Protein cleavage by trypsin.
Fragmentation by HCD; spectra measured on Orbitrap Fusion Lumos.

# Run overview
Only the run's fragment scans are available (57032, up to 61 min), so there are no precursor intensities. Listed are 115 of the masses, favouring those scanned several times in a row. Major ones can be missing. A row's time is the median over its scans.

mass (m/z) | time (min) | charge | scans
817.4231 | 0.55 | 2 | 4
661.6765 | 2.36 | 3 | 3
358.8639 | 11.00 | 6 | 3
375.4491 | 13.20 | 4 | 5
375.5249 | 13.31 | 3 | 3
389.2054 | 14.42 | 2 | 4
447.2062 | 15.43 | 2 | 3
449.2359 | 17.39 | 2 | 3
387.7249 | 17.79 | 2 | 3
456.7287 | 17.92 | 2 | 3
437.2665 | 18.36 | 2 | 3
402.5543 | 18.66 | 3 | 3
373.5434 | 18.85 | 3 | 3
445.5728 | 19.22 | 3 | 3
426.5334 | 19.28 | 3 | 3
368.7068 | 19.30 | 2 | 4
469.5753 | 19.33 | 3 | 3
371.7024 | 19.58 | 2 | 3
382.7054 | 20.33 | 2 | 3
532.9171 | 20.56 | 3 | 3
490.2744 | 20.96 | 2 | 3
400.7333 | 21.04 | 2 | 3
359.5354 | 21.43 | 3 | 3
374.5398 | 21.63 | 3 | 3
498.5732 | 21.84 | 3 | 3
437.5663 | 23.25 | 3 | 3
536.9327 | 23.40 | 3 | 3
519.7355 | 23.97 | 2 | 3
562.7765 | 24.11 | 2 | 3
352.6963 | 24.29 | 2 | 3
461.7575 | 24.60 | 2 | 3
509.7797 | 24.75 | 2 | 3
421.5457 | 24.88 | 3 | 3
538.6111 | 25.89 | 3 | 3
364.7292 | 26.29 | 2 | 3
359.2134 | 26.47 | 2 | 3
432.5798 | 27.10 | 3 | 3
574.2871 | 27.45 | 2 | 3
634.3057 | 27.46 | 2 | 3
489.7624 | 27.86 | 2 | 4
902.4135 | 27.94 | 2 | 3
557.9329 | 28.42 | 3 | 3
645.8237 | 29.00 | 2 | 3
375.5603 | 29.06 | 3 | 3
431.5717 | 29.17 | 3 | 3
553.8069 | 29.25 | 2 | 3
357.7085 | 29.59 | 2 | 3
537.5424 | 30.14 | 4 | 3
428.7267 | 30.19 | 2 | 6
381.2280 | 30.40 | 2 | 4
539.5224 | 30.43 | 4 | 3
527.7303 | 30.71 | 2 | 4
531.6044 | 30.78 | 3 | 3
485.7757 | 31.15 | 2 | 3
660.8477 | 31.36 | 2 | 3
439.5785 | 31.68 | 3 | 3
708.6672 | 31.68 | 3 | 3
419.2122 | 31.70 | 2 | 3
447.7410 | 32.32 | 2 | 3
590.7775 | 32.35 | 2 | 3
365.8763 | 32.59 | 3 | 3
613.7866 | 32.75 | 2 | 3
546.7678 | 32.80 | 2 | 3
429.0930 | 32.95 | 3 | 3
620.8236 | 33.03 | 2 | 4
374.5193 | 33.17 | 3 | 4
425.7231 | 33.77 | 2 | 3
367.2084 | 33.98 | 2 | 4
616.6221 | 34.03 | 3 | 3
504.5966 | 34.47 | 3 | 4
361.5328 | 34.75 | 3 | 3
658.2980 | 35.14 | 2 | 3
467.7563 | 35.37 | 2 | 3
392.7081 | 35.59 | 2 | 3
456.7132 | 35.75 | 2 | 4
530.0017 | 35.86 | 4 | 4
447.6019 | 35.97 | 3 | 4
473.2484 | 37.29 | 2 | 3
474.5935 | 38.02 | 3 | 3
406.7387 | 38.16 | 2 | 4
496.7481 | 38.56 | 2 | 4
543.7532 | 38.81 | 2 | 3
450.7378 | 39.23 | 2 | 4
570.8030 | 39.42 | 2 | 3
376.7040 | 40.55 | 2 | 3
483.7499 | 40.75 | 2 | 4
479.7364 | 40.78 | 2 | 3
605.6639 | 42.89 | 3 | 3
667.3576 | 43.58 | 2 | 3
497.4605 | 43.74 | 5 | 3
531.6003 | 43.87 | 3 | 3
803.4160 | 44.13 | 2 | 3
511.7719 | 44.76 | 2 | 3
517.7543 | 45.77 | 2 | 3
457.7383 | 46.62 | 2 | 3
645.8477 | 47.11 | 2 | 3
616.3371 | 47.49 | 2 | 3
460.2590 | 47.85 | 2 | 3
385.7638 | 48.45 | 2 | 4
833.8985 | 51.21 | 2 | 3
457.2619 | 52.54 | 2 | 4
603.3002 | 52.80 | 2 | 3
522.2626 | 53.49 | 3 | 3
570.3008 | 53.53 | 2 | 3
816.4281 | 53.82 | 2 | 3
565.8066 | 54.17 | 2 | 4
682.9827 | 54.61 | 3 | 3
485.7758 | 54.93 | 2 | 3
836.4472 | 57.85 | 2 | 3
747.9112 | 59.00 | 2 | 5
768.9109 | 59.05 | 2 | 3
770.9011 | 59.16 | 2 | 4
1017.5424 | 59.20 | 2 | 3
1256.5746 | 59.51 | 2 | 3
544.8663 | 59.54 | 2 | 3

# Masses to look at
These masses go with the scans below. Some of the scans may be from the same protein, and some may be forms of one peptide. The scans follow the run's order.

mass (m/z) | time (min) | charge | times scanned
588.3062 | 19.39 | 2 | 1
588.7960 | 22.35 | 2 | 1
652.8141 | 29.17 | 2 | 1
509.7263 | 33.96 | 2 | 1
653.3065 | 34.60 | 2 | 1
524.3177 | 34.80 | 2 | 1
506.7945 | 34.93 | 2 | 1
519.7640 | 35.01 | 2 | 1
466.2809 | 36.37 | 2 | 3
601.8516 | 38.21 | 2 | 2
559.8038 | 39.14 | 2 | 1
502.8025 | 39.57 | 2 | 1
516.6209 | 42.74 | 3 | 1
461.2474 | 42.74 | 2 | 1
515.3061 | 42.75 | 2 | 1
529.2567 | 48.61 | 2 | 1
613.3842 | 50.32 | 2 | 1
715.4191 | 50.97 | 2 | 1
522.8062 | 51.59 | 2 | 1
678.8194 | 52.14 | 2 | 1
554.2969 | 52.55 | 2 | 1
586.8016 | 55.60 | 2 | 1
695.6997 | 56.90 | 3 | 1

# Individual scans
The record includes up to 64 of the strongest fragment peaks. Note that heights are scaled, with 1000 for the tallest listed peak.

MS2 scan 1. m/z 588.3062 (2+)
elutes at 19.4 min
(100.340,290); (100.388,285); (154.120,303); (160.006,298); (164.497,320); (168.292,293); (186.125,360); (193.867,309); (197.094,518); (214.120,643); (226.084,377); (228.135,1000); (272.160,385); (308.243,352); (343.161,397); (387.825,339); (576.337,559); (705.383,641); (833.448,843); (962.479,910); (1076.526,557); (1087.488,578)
Fragment ions: a2 186.125; b2-NH3 197.094; b2 214.120; b3 343.161; y5 576.337; y6 705.383; y7 833.448; y8 962.479; y9 1076.526
Possible sequences:
1. VNEQESQTLK (prob. 99%)

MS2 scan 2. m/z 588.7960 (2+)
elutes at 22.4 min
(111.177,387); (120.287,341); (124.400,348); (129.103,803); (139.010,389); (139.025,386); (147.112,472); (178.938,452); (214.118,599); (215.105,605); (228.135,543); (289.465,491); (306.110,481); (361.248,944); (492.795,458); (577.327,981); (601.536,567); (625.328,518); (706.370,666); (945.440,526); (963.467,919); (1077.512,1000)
Compared with scan 1, this peptide measures about 0.98 Da heavier. The peaks in common include scan 1's b2. Moved by the same mass: scan 1's y5 to 577.327, y6 to 706.370, y8 to 963.467, y9 to 1077.512.
Fragment ions: y1-H2O 129.103; y1 147.112; b2 214.118; y3 361.248; y5 577.327; y6 706.370; y8-H2O 945.440; y8 963.467; y9 1077.512
Possible sequences:
1. VNEQESQ[+0.9840]TLK (prob. 98%)

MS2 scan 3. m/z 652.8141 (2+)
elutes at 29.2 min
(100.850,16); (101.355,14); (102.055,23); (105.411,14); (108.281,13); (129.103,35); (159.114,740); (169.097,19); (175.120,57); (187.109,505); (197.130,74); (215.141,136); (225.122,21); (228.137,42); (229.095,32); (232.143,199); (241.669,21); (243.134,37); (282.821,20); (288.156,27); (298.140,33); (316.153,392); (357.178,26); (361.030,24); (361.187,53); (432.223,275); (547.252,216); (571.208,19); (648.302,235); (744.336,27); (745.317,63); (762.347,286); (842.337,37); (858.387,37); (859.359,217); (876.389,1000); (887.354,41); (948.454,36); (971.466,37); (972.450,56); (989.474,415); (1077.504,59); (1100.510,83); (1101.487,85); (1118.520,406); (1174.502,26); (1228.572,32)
Fragment ions: imm. E 102.055; a2 159.114; b2-H2O 169.097; y1 175.120; b2 187.109; EI-CO internal 215.141; IN internal 228.137; NN internal 229.095; y2 232.143; EI internal 243.134; a3 288.156; b3-H2O 298.140; b3 316.153; EIN internal 357.178; y3 361.187; y4 432.223; y5 547.252; y6 648.302; y7-H2O 744.336; y7-NH3 745.317; y7 762.347; y8-NH3 859.359; y8 876.389; y9-H2O 971.466; y9-NH3 972.450; y9 989.474; y10-H2O 1100.510; y10-NH3 1101.487; y10 1118.520
Possible sequences:
1. SVEINNTDAEGR (prob. 99%)

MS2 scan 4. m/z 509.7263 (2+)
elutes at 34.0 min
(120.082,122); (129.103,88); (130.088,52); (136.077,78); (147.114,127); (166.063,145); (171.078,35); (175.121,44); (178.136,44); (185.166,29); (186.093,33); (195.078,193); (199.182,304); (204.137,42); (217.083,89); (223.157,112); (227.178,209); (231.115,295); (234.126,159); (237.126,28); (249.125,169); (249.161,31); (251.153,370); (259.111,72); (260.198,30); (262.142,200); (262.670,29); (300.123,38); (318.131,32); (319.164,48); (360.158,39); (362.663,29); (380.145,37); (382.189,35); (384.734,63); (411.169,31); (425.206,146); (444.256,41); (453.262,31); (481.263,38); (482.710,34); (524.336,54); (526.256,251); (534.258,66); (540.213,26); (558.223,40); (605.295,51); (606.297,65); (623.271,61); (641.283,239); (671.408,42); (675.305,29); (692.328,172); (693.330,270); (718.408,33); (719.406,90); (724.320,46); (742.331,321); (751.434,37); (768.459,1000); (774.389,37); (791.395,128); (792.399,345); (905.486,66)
Fragment ions: imm. F 120.082; y1-H2O 129.103; y1-NH3 130.088; imm. Y 136.077; y1 147.114; a2 249.125; b2-H2O 259.111; y2 262.142; TDT-H2O internal 300.123; TDT internal 318.131; b3-H2O 360.158; y6-H2O 2+ 362.663; y3 425.206; y4 526.256; y5-H2O 623.271; y5 641.283; y6-H2O 724.320; y6 742.331
Possible sequences:
1. EFTDTYDK (prob. 99%)

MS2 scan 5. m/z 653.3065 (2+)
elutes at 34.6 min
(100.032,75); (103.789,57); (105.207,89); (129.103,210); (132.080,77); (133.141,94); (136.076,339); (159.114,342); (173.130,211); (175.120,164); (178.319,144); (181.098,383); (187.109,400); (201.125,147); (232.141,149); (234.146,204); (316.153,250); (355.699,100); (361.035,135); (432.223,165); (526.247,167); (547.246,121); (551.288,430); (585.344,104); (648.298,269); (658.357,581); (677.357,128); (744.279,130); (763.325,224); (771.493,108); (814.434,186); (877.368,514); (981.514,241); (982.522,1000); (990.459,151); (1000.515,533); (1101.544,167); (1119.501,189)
Compared with scan 3, this peptide measures about 0.98 Da heavier. Shared peaks include that scan's b2, b3, y1, y2, y4, y5 and y6. Shifted by that mass: that scan's y7 to 763.325, y8 to 877.368, y9 to 990.459, y10 to 1119.501.
Fragment ions: a2 159.114; y1 175.120; b2 187.109; y2 232.141; b3 316.153; y4 432.223; b5-NH3 526.247; y5 547.246; y6 648.298; y7 763.325; y8 877.368; y9 990.459; y10 1119.501
Possible sequences:
1. SVEINN[+0.9840]TDAEGR (prob. 98%)

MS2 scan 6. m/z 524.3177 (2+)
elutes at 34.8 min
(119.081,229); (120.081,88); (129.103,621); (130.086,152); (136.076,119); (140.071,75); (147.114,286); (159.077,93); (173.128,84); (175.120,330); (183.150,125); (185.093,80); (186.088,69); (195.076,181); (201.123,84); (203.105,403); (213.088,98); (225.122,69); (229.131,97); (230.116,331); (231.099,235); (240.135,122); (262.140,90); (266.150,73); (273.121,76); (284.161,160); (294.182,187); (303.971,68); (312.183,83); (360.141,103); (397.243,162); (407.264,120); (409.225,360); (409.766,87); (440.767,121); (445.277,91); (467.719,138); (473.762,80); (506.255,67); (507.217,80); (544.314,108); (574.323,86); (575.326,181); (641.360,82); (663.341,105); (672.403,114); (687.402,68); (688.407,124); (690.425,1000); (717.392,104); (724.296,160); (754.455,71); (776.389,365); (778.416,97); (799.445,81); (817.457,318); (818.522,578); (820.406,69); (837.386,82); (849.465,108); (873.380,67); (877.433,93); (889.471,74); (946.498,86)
Fragment ions: imm. F 120.081; y1-H2O 129.103; y1-NH3 130.086; y1 147.114; b2-NH3 213.088; b2 230.116; PSV-H2O internal 266.150; PSV internal 284.161; y2 294.182; b6-H2O 2+ 312.183; y3 407.264; y7 2+ 409.766; b6 641.360; y6-H2O 672.403; y6 690.425; b7 754.455; y7 818.522
Possible sequences:
1. TQKPSVLFK (prob. 98%)

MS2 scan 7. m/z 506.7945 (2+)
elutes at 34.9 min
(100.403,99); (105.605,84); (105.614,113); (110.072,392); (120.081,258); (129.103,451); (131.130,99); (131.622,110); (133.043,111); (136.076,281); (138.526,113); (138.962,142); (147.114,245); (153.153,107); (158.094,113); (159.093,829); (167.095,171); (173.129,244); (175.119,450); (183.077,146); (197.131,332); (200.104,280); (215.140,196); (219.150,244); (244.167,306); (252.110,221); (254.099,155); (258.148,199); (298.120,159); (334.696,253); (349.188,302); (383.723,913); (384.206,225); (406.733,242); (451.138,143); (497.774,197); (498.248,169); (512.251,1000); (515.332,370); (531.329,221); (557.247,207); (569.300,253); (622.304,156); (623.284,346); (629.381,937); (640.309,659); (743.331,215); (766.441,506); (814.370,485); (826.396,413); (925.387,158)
Fragment ions: imm. H 110.072; imm. F 120.081; y1-NH3 158.094; y1 175.119; a2 219.150; y6 2+ 383.723; b3 384.206; prec-H2O 2+ 497.774; b4 498.248; y4 515.332; y5 629.381; y6 766.441
Possible sequences:
1. FVHNIINR (prob. 65%)

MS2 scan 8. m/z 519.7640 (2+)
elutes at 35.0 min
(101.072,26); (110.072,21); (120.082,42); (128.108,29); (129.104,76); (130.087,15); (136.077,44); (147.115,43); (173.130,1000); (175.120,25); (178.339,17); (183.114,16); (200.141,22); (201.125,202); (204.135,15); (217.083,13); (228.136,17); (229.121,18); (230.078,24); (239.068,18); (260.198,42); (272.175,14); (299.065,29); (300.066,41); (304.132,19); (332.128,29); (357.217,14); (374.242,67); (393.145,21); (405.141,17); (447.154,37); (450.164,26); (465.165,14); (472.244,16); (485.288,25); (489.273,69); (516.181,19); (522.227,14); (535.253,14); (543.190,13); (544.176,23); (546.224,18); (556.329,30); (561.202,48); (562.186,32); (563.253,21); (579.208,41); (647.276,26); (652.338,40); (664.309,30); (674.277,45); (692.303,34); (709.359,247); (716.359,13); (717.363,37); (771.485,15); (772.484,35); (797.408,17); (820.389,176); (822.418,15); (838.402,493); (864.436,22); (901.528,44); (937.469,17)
Fragment ions: y1-H2O 129.104; y1-NH3 130.087; imm. Y 136.077; y1 147.115; a2 173.130; b2-H2O 183.114; NI-CO internal 200.141; b2 201.125; NI internal 228.136; VE internal 229.121; DN internal 230.078; y2 260.198; y3-NH3 357.217; y3 374.242; YDN internal 393.145; GYDN internal 450.164; EGYD internal 465.165; y4-NH3 472.244; y4 489.273; b6-H2O 647.276; y5 652.338; y6 709.359; y7-H2O 820.389; y7 838.402; y8 937.469
Possible sequences:
1. TVEGYDNIK (prob. 99%)

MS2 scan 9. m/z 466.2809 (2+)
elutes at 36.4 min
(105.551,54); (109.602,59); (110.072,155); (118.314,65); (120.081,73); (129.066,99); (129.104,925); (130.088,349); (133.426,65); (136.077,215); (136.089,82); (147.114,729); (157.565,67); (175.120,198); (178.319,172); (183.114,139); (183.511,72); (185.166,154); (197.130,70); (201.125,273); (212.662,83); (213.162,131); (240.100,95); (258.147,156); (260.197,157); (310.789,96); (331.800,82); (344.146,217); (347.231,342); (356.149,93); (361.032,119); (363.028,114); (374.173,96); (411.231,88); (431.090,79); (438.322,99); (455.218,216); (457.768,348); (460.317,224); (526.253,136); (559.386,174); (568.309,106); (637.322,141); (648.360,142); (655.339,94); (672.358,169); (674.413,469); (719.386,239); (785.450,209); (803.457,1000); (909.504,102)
Fragment ions: y1-H2O 129.104; y1-NH3 130.088; y1 147.114; LS-H2O internal 183.114; VL-CO internal 185.166; LS internal 201.125; VL internal 213.162; b2 258.147; y2 260.197; EDV internal 344.146; y3 347.231; b3-NH3 356.149; b4-NH3 455.218; prec-NH3 2+ 457.768; y4 460.317; y5 559.386; b6-NH3 655.339; b6 672.358; y6 674.413; b7 785.450; y7 803.457
Possible sequences:
1. KEDVLSLK (prob. 99%)

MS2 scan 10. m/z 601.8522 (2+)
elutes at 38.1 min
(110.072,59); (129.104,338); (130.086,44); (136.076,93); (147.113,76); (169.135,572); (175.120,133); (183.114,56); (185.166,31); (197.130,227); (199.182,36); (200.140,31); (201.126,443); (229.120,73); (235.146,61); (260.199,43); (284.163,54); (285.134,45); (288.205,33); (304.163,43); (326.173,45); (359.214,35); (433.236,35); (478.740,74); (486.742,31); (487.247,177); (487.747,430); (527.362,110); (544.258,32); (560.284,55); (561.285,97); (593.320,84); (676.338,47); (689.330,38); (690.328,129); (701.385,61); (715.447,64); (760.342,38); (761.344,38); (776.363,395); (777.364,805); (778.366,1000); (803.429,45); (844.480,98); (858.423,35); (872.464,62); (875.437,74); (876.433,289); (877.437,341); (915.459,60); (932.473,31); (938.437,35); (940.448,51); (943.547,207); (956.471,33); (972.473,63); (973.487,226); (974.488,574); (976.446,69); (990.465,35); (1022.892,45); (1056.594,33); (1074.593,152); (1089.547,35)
Fragment ions: y1-H2O 129.104; y1-NH3 130.086; y1 147.113; y2 260.199; b3 359.214; y5 527.362; prec-NH3 2+ 593.320; b6 676.338; y7 715.447; y8 844.480; b8 872.464; y9 943.547; b10 1056.594; y10 1074.593
Possible sequences:
1. KMVESTPVAIK (prob. 90%)

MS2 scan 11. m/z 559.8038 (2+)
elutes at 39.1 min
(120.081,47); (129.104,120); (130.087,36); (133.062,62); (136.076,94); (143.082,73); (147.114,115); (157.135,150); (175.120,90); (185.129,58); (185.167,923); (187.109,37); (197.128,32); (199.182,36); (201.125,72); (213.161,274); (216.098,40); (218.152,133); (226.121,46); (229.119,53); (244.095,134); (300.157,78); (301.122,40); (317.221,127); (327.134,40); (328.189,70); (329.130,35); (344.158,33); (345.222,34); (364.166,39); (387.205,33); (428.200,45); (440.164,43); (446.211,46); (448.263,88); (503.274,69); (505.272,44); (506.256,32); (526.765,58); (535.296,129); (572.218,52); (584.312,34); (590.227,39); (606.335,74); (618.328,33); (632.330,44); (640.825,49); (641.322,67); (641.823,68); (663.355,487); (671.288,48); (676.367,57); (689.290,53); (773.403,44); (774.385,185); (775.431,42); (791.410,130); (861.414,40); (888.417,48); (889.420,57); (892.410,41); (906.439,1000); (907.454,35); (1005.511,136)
Fragment ions: y1-H2O 129.104; y1-NH3 130.087; y1 147.114; a2 185.167; y2-NH3 201.125; b2 213.161; GAS internal 216.098; y2 218.152; DQ internal 244.095; y3 317.221; b3 328.189; QGAS internal 344.158; y8-H2O 2+ 387.205; y4 448.263; y5 535.296; b6 584.312; y6 606.335; y7 663.355; y8-H2O 773.403; y8-NH3 774.385; y8 791.410; y9-NH3 889.420; y9 906.439; y10 1005.511
Possible sequences:
1. LVDQGASMVAK (prob. 99%)

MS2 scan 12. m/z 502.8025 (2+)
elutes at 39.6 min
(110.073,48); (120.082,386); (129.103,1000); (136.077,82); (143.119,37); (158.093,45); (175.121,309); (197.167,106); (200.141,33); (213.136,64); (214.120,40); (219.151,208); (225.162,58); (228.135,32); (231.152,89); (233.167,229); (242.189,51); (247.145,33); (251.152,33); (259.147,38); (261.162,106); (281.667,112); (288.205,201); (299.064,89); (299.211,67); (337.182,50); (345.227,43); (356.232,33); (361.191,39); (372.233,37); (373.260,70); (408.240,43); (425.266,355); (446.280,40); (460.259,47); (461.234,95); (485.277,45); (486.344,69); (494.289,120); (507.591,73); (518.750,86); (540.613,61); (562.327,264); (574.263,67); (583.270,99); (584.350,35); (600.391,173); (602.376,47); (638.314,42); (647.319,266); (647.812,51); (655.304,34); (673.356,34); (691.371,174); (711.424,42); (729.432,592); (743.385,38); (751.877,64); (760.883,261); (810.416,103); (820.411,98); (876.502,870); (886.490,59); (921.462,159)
Fragment ions: imm. F 120.082; y1-NH3 158.093; y1 175.121; b2-NH3 259.147; y3-NH3 356.232; y3 373.260; y4 486.344; prec-NH3 2+ 494.289; y5 600.391; y6-H2O 711.424; y6 729.432; y7 876.502
Possible sequences:
1. KFENIVVR (prob. 99%)

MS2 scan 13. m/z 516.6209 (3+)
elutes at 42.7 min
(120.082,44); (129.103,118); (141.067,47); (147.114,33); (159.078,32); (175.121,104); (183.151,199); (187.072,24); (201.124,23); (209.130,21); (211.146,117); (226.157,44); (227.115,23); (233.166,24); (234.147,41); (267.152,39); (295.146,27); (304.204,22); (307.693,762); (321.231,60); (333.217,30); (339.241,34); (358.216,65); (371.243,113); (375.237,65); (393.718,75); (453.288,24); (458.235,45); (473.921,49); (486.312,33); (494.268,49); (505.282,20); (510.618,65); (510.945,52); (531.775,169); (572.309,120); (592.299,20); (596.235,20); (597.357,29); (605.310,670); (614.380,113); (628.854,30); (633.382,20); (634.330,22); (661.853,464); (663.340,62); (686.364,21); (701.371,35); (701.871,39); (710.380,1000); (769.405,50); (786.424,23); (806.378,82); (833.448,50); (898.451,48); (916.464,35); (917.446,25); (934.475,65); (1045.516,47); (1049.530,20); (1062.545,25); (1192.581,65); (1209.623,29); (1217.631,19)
Fragment ions: imm. F 120.082; EG-CO internal 159.078; y1 175.121; PI-CO internal 183.151; EG internal 187.072; b2-NH3 209.130; PI internal 211.146; b2 226.157; FF-CO internal 267.152; FF internal 295.146; y5 2+ 307.693; b3-H2O 321.231; b3 339.241; PIF internal 358.216; y3 371.243; y7 2+ 393.718; y8 2+ 458.235; y12 3+ 473.921; b4 486.312; PIFF internal 505.282; prec-H2O 3+ 510.618; prec-NH3 3+ 510.945; y9 2+ 531.775; y5-NH3 597.357; y10 2+ 605.310; y5 614.380; b5 633.382; PIFFE internal 634.330; y11 2+ 661.853; y12-H2O 2+ 701.371; y12-NH3 2+ 701.871; y12 2+ 710.380; y7-NH3 769.405; y7 786.424; y8-NH3 898.451; b8-H2O 916.464; b8-NH3 917.446; b8 934.475; y9-NH3 1045.516; y9 1062.545; y10-NH3 1192.581; y10 1209.623
Possible sequences:
1. KPIFFEGDSRPVR (prob. 99%)

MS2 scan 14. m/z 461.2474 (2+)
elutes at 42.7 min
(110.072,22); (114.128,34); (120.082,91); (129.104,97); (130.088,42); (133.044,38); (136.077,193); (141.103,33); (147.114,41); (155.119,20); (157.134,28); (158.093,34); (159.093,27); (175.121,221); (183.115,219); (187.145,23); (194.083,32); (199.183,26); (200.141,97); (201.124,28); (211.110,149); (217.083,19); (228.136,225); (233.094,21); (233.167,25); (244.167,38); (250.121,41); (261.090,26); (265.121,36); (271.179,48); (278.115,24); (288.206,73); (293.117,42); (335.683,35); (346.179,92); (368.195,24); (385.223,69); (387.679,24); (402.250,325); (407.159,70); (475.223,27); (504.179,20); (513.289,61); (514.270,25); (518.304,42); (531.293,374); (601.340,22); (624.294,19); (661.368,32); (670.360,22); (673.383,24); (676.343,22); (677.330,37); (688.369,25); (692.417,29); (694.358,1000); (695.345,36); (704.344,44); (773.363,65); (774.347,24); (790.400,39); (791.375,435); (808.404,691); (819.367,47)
Fragment ions: imm. Y 136.077; y1-NH3 158.093; y1 175.121; a2 200.141; b2-NH3 211.110; b2 228.136; NY-CO internal 250.121; YE-CO internal 265.121; y2-NH3 271.179; NY internal 278.115; y2 288.206; YE internal 293.117; y3-NH3 385.223; y3 402.250; NYE internal 407.159; y4-NH3 514.270; y4 531.293; y5-H2O 676.343; y5-NH3 677.330; y5 694.358; y6-NH3 791.375; y6 808.404
Possible sequences:
1. LNYENLR (prob. 99%)

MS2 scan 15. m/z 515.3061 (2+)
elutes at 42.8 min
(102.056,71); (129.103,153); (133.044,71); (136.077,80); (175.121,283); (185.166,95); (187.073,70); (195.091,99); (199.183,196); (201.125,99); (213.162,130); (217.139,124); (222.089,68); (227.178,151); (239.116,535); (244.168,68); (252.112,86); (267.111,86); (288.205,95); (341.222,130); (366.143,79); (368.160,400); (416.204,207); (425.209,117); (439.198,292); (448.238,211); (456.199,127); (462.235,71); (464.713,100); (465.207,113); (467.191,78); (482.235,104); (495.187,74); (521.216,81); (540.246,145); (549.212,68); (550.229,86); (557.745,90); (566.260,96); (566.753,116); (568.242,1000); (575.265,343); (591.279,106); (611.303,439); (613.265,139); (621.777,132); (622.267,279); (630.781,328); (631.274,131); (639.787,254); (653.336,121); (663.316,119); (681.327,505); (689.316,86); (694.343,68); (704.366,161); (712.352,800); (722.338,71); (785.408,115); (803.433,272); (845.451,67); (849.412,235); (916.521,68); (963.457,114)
Fragment ions: imm. E 102.056; y1-H2O 129.103; a2 199.183; b2 227.178; y4 462.235; y5 591.279; y6 704.366; y7 803.433; y8 916.521
Possible sequences:
1. ILVIENSNK (prob. 90%)

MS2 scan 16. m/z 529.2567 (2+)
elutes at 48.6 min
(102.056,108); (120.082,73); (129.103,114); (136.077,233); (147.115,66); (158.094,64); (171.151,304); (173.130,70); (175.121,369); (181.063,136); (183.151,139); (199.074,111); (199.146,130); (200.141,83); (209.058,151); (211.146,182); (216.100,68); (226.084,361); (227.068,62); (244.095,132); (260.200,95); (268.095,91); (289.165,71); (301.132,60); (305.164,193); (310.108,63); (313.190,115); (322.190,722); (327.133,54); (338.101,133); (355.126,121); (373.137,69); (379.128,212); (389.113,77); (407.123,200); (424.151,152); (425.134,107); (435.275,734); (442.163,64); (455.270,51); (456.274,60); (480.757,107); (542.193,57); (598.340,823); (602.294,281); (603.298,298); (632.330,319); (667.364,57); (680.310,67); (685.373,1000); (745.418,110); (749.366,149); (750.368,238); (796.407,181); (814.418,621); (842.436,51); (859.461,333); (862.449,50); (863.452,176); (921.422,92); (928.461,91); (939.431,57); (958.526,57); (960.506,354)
Fragment ions: a1 102.056; imm. F 120.082; imm. Y 136.077; y1-NH3 158.094; y1 175.121; a2 216.100; b2-H2O 226.084; b2-NH3 227.068; b2 244.095; y2-NH3 305.164; y2 322.190; b3-H2O 355.126; b3 373.137; y3 435.275; b4-H2O 442.163; y4 598.340; y5-H2O 667.364; y5 685.373; y6-H2O 796.407; y6 814.418; y7 928.461
Possible sequences:
1. ENESYIFR (prob. 99%)

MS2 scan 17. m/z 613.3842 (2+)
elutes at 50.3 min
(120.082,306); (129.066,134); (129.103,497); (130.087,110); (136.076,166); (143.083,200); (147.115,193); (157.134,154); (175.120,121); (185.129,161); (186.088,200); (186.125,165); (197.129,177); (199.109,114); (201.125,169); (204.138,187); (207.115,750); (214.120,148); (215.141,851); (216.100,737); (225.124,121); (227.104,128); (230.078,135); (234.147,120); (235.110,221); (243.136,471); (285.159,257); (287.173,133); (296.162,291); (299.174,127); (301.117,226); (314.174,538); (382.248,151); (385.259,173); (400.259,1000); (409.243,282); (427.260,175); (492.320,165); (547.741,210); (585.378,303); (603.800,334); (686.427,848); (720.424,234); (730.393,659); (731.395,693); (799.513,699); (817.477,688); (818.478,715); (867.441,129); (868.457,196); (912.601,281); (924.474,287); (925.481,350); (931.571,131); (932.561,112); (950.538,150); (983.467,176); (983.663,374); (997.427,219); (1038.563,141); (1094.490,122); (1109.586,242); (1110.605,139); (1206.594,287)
Fragment ions: y1-H2O 129.103; y1-NH3 130.087; y1 147.115; y2-H2O 186.125; y2 204.138; a2 215.141; b2-H2O 225.124; b2 243.136; TGK internal 287.173; b3-H2O 296.162; b3 314.174; y4-H2O 382.248; y4 400.259; b4 427.260; y10 2+ 492.320; y6 585.378; y7 686.427; y8 799.513; y9 912.601
Possible sequences:
1. EIALLTGKPVGK (prob. 99%)

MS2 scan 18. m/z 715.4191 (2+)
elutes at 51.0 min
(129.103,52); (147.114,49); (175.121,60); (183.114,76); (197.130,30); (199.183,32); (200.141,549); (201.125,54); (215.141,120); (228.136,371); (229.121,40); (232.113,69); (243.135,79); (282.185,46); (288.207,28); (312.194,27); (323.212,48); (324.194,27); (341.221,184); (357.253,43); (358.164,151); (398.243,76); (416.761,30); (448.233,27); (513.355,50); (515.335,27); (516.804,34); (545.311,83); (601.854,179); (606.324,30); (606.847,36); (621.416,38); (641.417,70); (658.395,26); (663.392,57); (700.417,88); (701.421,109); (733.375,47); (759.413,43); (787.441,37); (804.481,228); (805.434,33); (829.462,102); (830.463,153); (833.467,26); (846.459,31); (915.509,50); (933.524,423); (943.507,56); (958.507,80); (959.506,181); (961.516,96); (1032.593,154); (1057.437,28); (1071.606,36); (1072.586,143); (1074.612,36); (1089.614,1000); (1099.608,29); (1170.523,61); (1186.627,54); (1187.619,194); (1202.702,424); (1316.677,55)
Fragment ions: y1-H2O 129.103; y1 147.114; a2 200.141; VE-CO internal 201.125; b2 228.136; VE internal 229.121; b3-H2O 323.212; b3-NH3 324.194; b3 341.221; y3 357.253; b4 398.243; YQR internal 448.233; y4 513.355; y8 2+ 516.804; y9 2+ 545.311; y10 2+ 601.854; y5 641.417; y11 2+ 658.395; y6 804.481; y7-H2O 915.509; y7 933.524; y8 1032.593; y9-H2O 1071.606; y9-NH3 1072.586; y9 1089.614; y10 1202.702
Possible sequences:
1. NLLGVEYQRPIK (prob. 99%)

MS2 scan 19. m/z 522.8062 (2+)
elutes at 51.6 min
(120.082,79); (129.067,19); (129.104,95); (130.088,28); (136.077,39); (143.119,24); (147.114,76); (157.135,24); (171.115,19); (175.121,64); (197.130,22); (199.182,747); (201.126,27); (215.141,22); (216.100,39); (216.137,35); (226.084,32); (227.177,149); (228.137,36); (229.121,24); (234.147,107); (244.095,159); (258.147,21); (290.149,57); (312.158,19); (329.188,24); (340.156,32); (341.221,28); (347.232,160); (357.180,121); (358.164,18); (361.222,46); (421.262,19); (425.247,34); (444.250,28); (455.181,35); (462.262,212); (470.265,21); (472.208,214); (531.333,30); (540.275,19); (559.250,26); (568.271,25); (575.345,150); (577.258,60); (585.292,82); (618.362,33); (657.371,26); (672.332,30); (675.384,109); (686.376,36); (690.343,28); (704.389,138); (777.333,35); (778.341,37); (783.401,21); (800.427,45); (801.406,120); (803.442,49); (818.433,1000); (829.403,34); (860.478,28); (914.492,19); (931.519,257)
Fragment ions: y1-H2O 129.104; y1-NH3 130.088; y1 147.114; a2 199.182; LS internal 201.126; NE-CO internal 216.100; y2-H2O 216.137; NE-H2O internal 226.084; b2 227.177; IN internal 228.137; ID internal 229.121; y2 234.147; NE internal 244.095; EID-H2O internal 340.156; b3 341.221; y3 347.232; INE internal 357.180; EID internal 358.164; y4-H2O 444.250; y4 462.262; b4 470.265; NEID internal 472.208; y5 575.345; y6-H2O 686.376; y6 704.389; y7-H2O 800.427; y7-NH3 801.406; y7 818.433; y8-NH3 914.492; y8 931.519
Possible sequences:
1. IINEIDLSK (prob. 99%)

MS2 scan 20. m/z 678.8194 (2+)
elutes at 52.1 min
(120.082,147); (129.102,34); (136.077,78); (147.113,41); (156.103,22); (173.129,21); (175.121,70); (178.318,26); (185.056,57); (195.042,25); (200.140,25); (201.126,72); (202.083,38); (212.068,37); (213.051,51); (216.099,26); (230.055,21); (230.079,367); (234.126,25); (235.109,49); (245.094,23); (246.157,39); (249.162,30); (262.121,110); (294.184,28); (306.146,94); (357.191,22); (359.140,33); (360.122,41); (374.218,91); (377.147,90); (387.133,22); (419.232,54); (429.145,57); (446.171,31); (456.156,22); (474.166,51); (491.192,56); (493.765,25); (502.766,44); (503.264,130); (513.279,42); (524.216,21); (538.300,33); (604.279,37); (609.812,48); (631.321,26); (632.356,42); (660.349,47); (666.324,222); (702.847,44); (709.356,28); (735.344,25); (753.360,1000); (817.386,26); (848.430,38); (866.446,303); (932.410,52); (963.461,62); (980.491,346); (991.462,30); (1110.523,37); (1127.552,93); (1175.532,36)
Fragment ions: imm. F 120.082; imm. Y 136.077; IS-CO internal 173.129; y1 175.121; IS internal 201.126; a2 202.083; b2-H2O 212.068; b2-NH3 213.051; b2 230.079; NF-CO internal 234.126; y2 246.157; NF internal 262.121; y3-NH3 357.191; b3-H2O 359.140; b3-NH3 360.122; y3 374.218; b3 377.147; b4-NH3 474.166; b4 491.192; y4 503.264; b5 604.279; y5 666.324; y6-H2O 735.344; y6 753.360; y7-H2O 848.430; y7 866.446; y8-NH3 963.461; y8 980.491; y9-NH3 1110.523; y9 1127.552
Possible sequences:
1. DNFNISYEQAR (prob. 99%)

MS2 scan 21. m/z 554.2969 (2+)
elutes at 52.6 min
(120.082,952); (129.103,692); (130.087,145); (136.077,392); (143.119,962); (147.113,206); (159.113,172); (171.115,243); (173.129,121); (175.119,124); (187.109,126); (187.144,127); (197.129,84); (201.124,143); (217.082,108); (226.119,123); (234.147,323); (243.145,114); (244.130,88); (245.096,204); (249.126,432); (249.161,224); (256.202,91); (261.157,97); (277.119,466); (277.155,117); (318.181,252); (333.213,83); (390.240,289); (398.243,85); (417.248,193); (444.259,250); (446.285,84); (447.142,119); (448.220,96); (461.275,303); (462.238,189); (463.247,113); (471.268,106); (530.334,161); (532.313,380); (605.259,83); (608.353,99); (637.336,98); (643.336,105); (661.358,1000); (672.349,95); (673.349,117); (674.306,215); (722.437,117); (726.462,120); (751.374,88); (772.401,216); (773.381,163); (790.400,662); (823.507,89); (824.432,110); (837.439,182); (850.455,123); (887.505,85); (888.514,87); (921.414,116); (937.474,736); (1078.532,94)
Fragment ions: imm. F 120.082; y1-H2O 129.103; y1-NH3 130.087; a2 143.119; y1 147.113; VS-CO internal 159.113; b2 171.115; VS internal 187.109; GVS-H2O internal 226.119; y2 234.147; GVS internal 244.130; FE-CO internal 249.126; FE internal 277.119; b3 318.181; y3 333.213; y4 390.240; y5 461.275; y6 532.313; y7-H2O 643.336; y7 661.358; y8-H2O 772.401; y8-NH3 773.381; y8 790.400; y9 937.474
Possible sequences:
1. GIFEEAAGVSK (prob. 90%)

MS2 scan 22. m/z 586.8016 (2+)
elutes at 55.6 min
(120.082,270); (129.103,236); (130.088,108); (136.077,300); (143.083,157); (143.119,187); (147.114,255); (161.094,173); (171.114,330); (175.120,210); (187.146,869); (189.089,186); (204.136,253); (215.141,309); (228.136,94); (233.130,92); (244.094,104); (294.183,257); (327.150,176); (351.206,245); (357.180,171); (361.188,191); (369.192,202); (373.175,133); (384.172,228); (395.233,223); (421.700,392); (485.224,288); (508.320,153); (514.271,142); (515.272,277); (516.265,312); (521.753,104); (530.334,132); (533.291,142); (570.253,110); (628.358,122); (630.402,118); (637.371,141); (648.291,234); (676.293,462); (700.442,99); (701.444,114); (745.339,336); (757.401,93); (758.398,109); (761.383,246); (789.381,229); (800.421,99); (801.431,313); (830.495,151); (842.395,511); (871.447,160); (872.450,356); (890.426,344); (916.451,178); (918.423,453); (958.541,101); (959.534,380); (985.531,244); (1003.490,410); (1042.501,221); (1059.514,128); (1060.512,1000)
Fragment ions: imm. F 120.082; y1-H2O 129.103; y1-NH3 130.088; imm. Y 136.077; a2 143.119; y1 147.114; b2 171.114; y2 294.183; b4 373.175; y3 395.233; y4 508.320; y9-NH3 2+ 521.753; y5 637.371; y6 800.421; y9-NH3 1042.501; y9 1059.514
Possible sequences:
1. LGSDYELTFK (prob. 99%)

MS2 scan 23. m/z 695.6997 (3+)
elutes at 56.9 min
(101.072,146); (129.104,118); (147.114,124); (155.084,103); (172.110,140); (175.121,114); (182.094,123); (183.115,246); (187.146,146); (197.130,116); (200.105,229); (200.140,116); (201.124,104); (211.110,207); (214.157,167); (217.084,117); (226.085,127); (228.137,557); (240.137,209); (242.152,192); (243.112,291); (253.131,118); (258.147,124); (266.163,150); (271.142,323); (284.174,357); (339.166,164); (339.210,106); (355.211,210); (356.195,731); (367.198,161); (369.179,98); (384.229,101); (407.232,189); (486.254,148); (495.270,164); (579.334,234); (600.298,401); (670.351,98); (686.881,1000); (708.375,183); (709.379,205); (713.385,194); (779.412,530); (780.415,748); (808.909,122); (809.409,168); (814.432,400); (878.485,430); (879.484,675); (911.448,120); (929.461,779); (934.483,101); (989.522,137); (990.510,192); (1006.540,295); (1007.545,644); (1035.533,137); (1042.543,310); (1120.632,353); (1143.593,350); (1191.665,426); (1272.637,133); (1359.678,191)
Fragment ions: imm. Q 101.072; y1-H2O 129.104; y1 147.114; a2 200.140; b2-NH3 211.110; b2 228.137; IGS-H2O internal 240.137; IGS internal 258.147; y2-H2O 266.163; y2 284.174; b3-NH3 339.166; y3 355.211; b3 356.195; y4 486.254; y5 600.298; y6 713.385; y15 2+ 808.909; y15 2+ isotope 809.409; y7 814.432; y8-H2O 911.448; y8 929.461; y9 1042.543; y10 1143.593; y11 1272.637; y12 1359.678
Possible sequences:
1. LNQIGSLSETLDTINMAHK (prob. 99%)

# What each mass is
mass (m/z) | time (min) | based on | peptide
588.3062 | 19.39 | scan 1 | VNEQESQTLK
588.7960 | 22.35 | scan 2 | VNEQESQ[+0.9840]TLK
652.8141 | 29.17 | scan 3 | SVEINNTDAEGR
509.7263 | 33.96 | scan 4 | EFTDTYDK
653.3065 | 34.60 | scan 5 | SVEINN[+0.9840]TDAEGR
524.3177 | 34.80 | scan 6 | TQKPSVLFK
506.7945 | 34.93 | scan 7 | FVHNIINR (uncertain)
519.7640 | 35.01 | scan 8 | TVEGYDNIK
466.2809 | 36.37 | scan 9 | KEDVLSLK
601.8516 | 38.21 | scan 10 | KMVESTPVAIK
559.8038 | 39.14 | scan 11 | LVDQGASMVAK
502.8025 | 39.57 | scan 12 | KFENIVVR
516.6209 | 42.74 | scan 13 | KPIFFEGDSRPVR
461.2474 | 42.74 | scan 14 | LNYENLR
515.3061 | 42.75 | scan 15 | ILVIENSNK
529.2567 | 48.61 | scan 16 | ENESYIFR
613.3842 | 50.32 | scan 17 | EIALLTGKPVGK
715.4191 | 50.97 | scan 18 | NLLGVEYQRPIK
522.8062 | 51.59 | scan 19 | IINEIDLSK
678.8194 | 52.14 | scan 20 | DNFNISYEQAR
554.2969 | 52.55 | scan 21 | GIFEEAAGVSK
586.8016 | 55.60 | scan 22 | LGSDYELTFK
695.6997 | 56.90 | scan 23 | LNQIGSLSETLDTINMAHK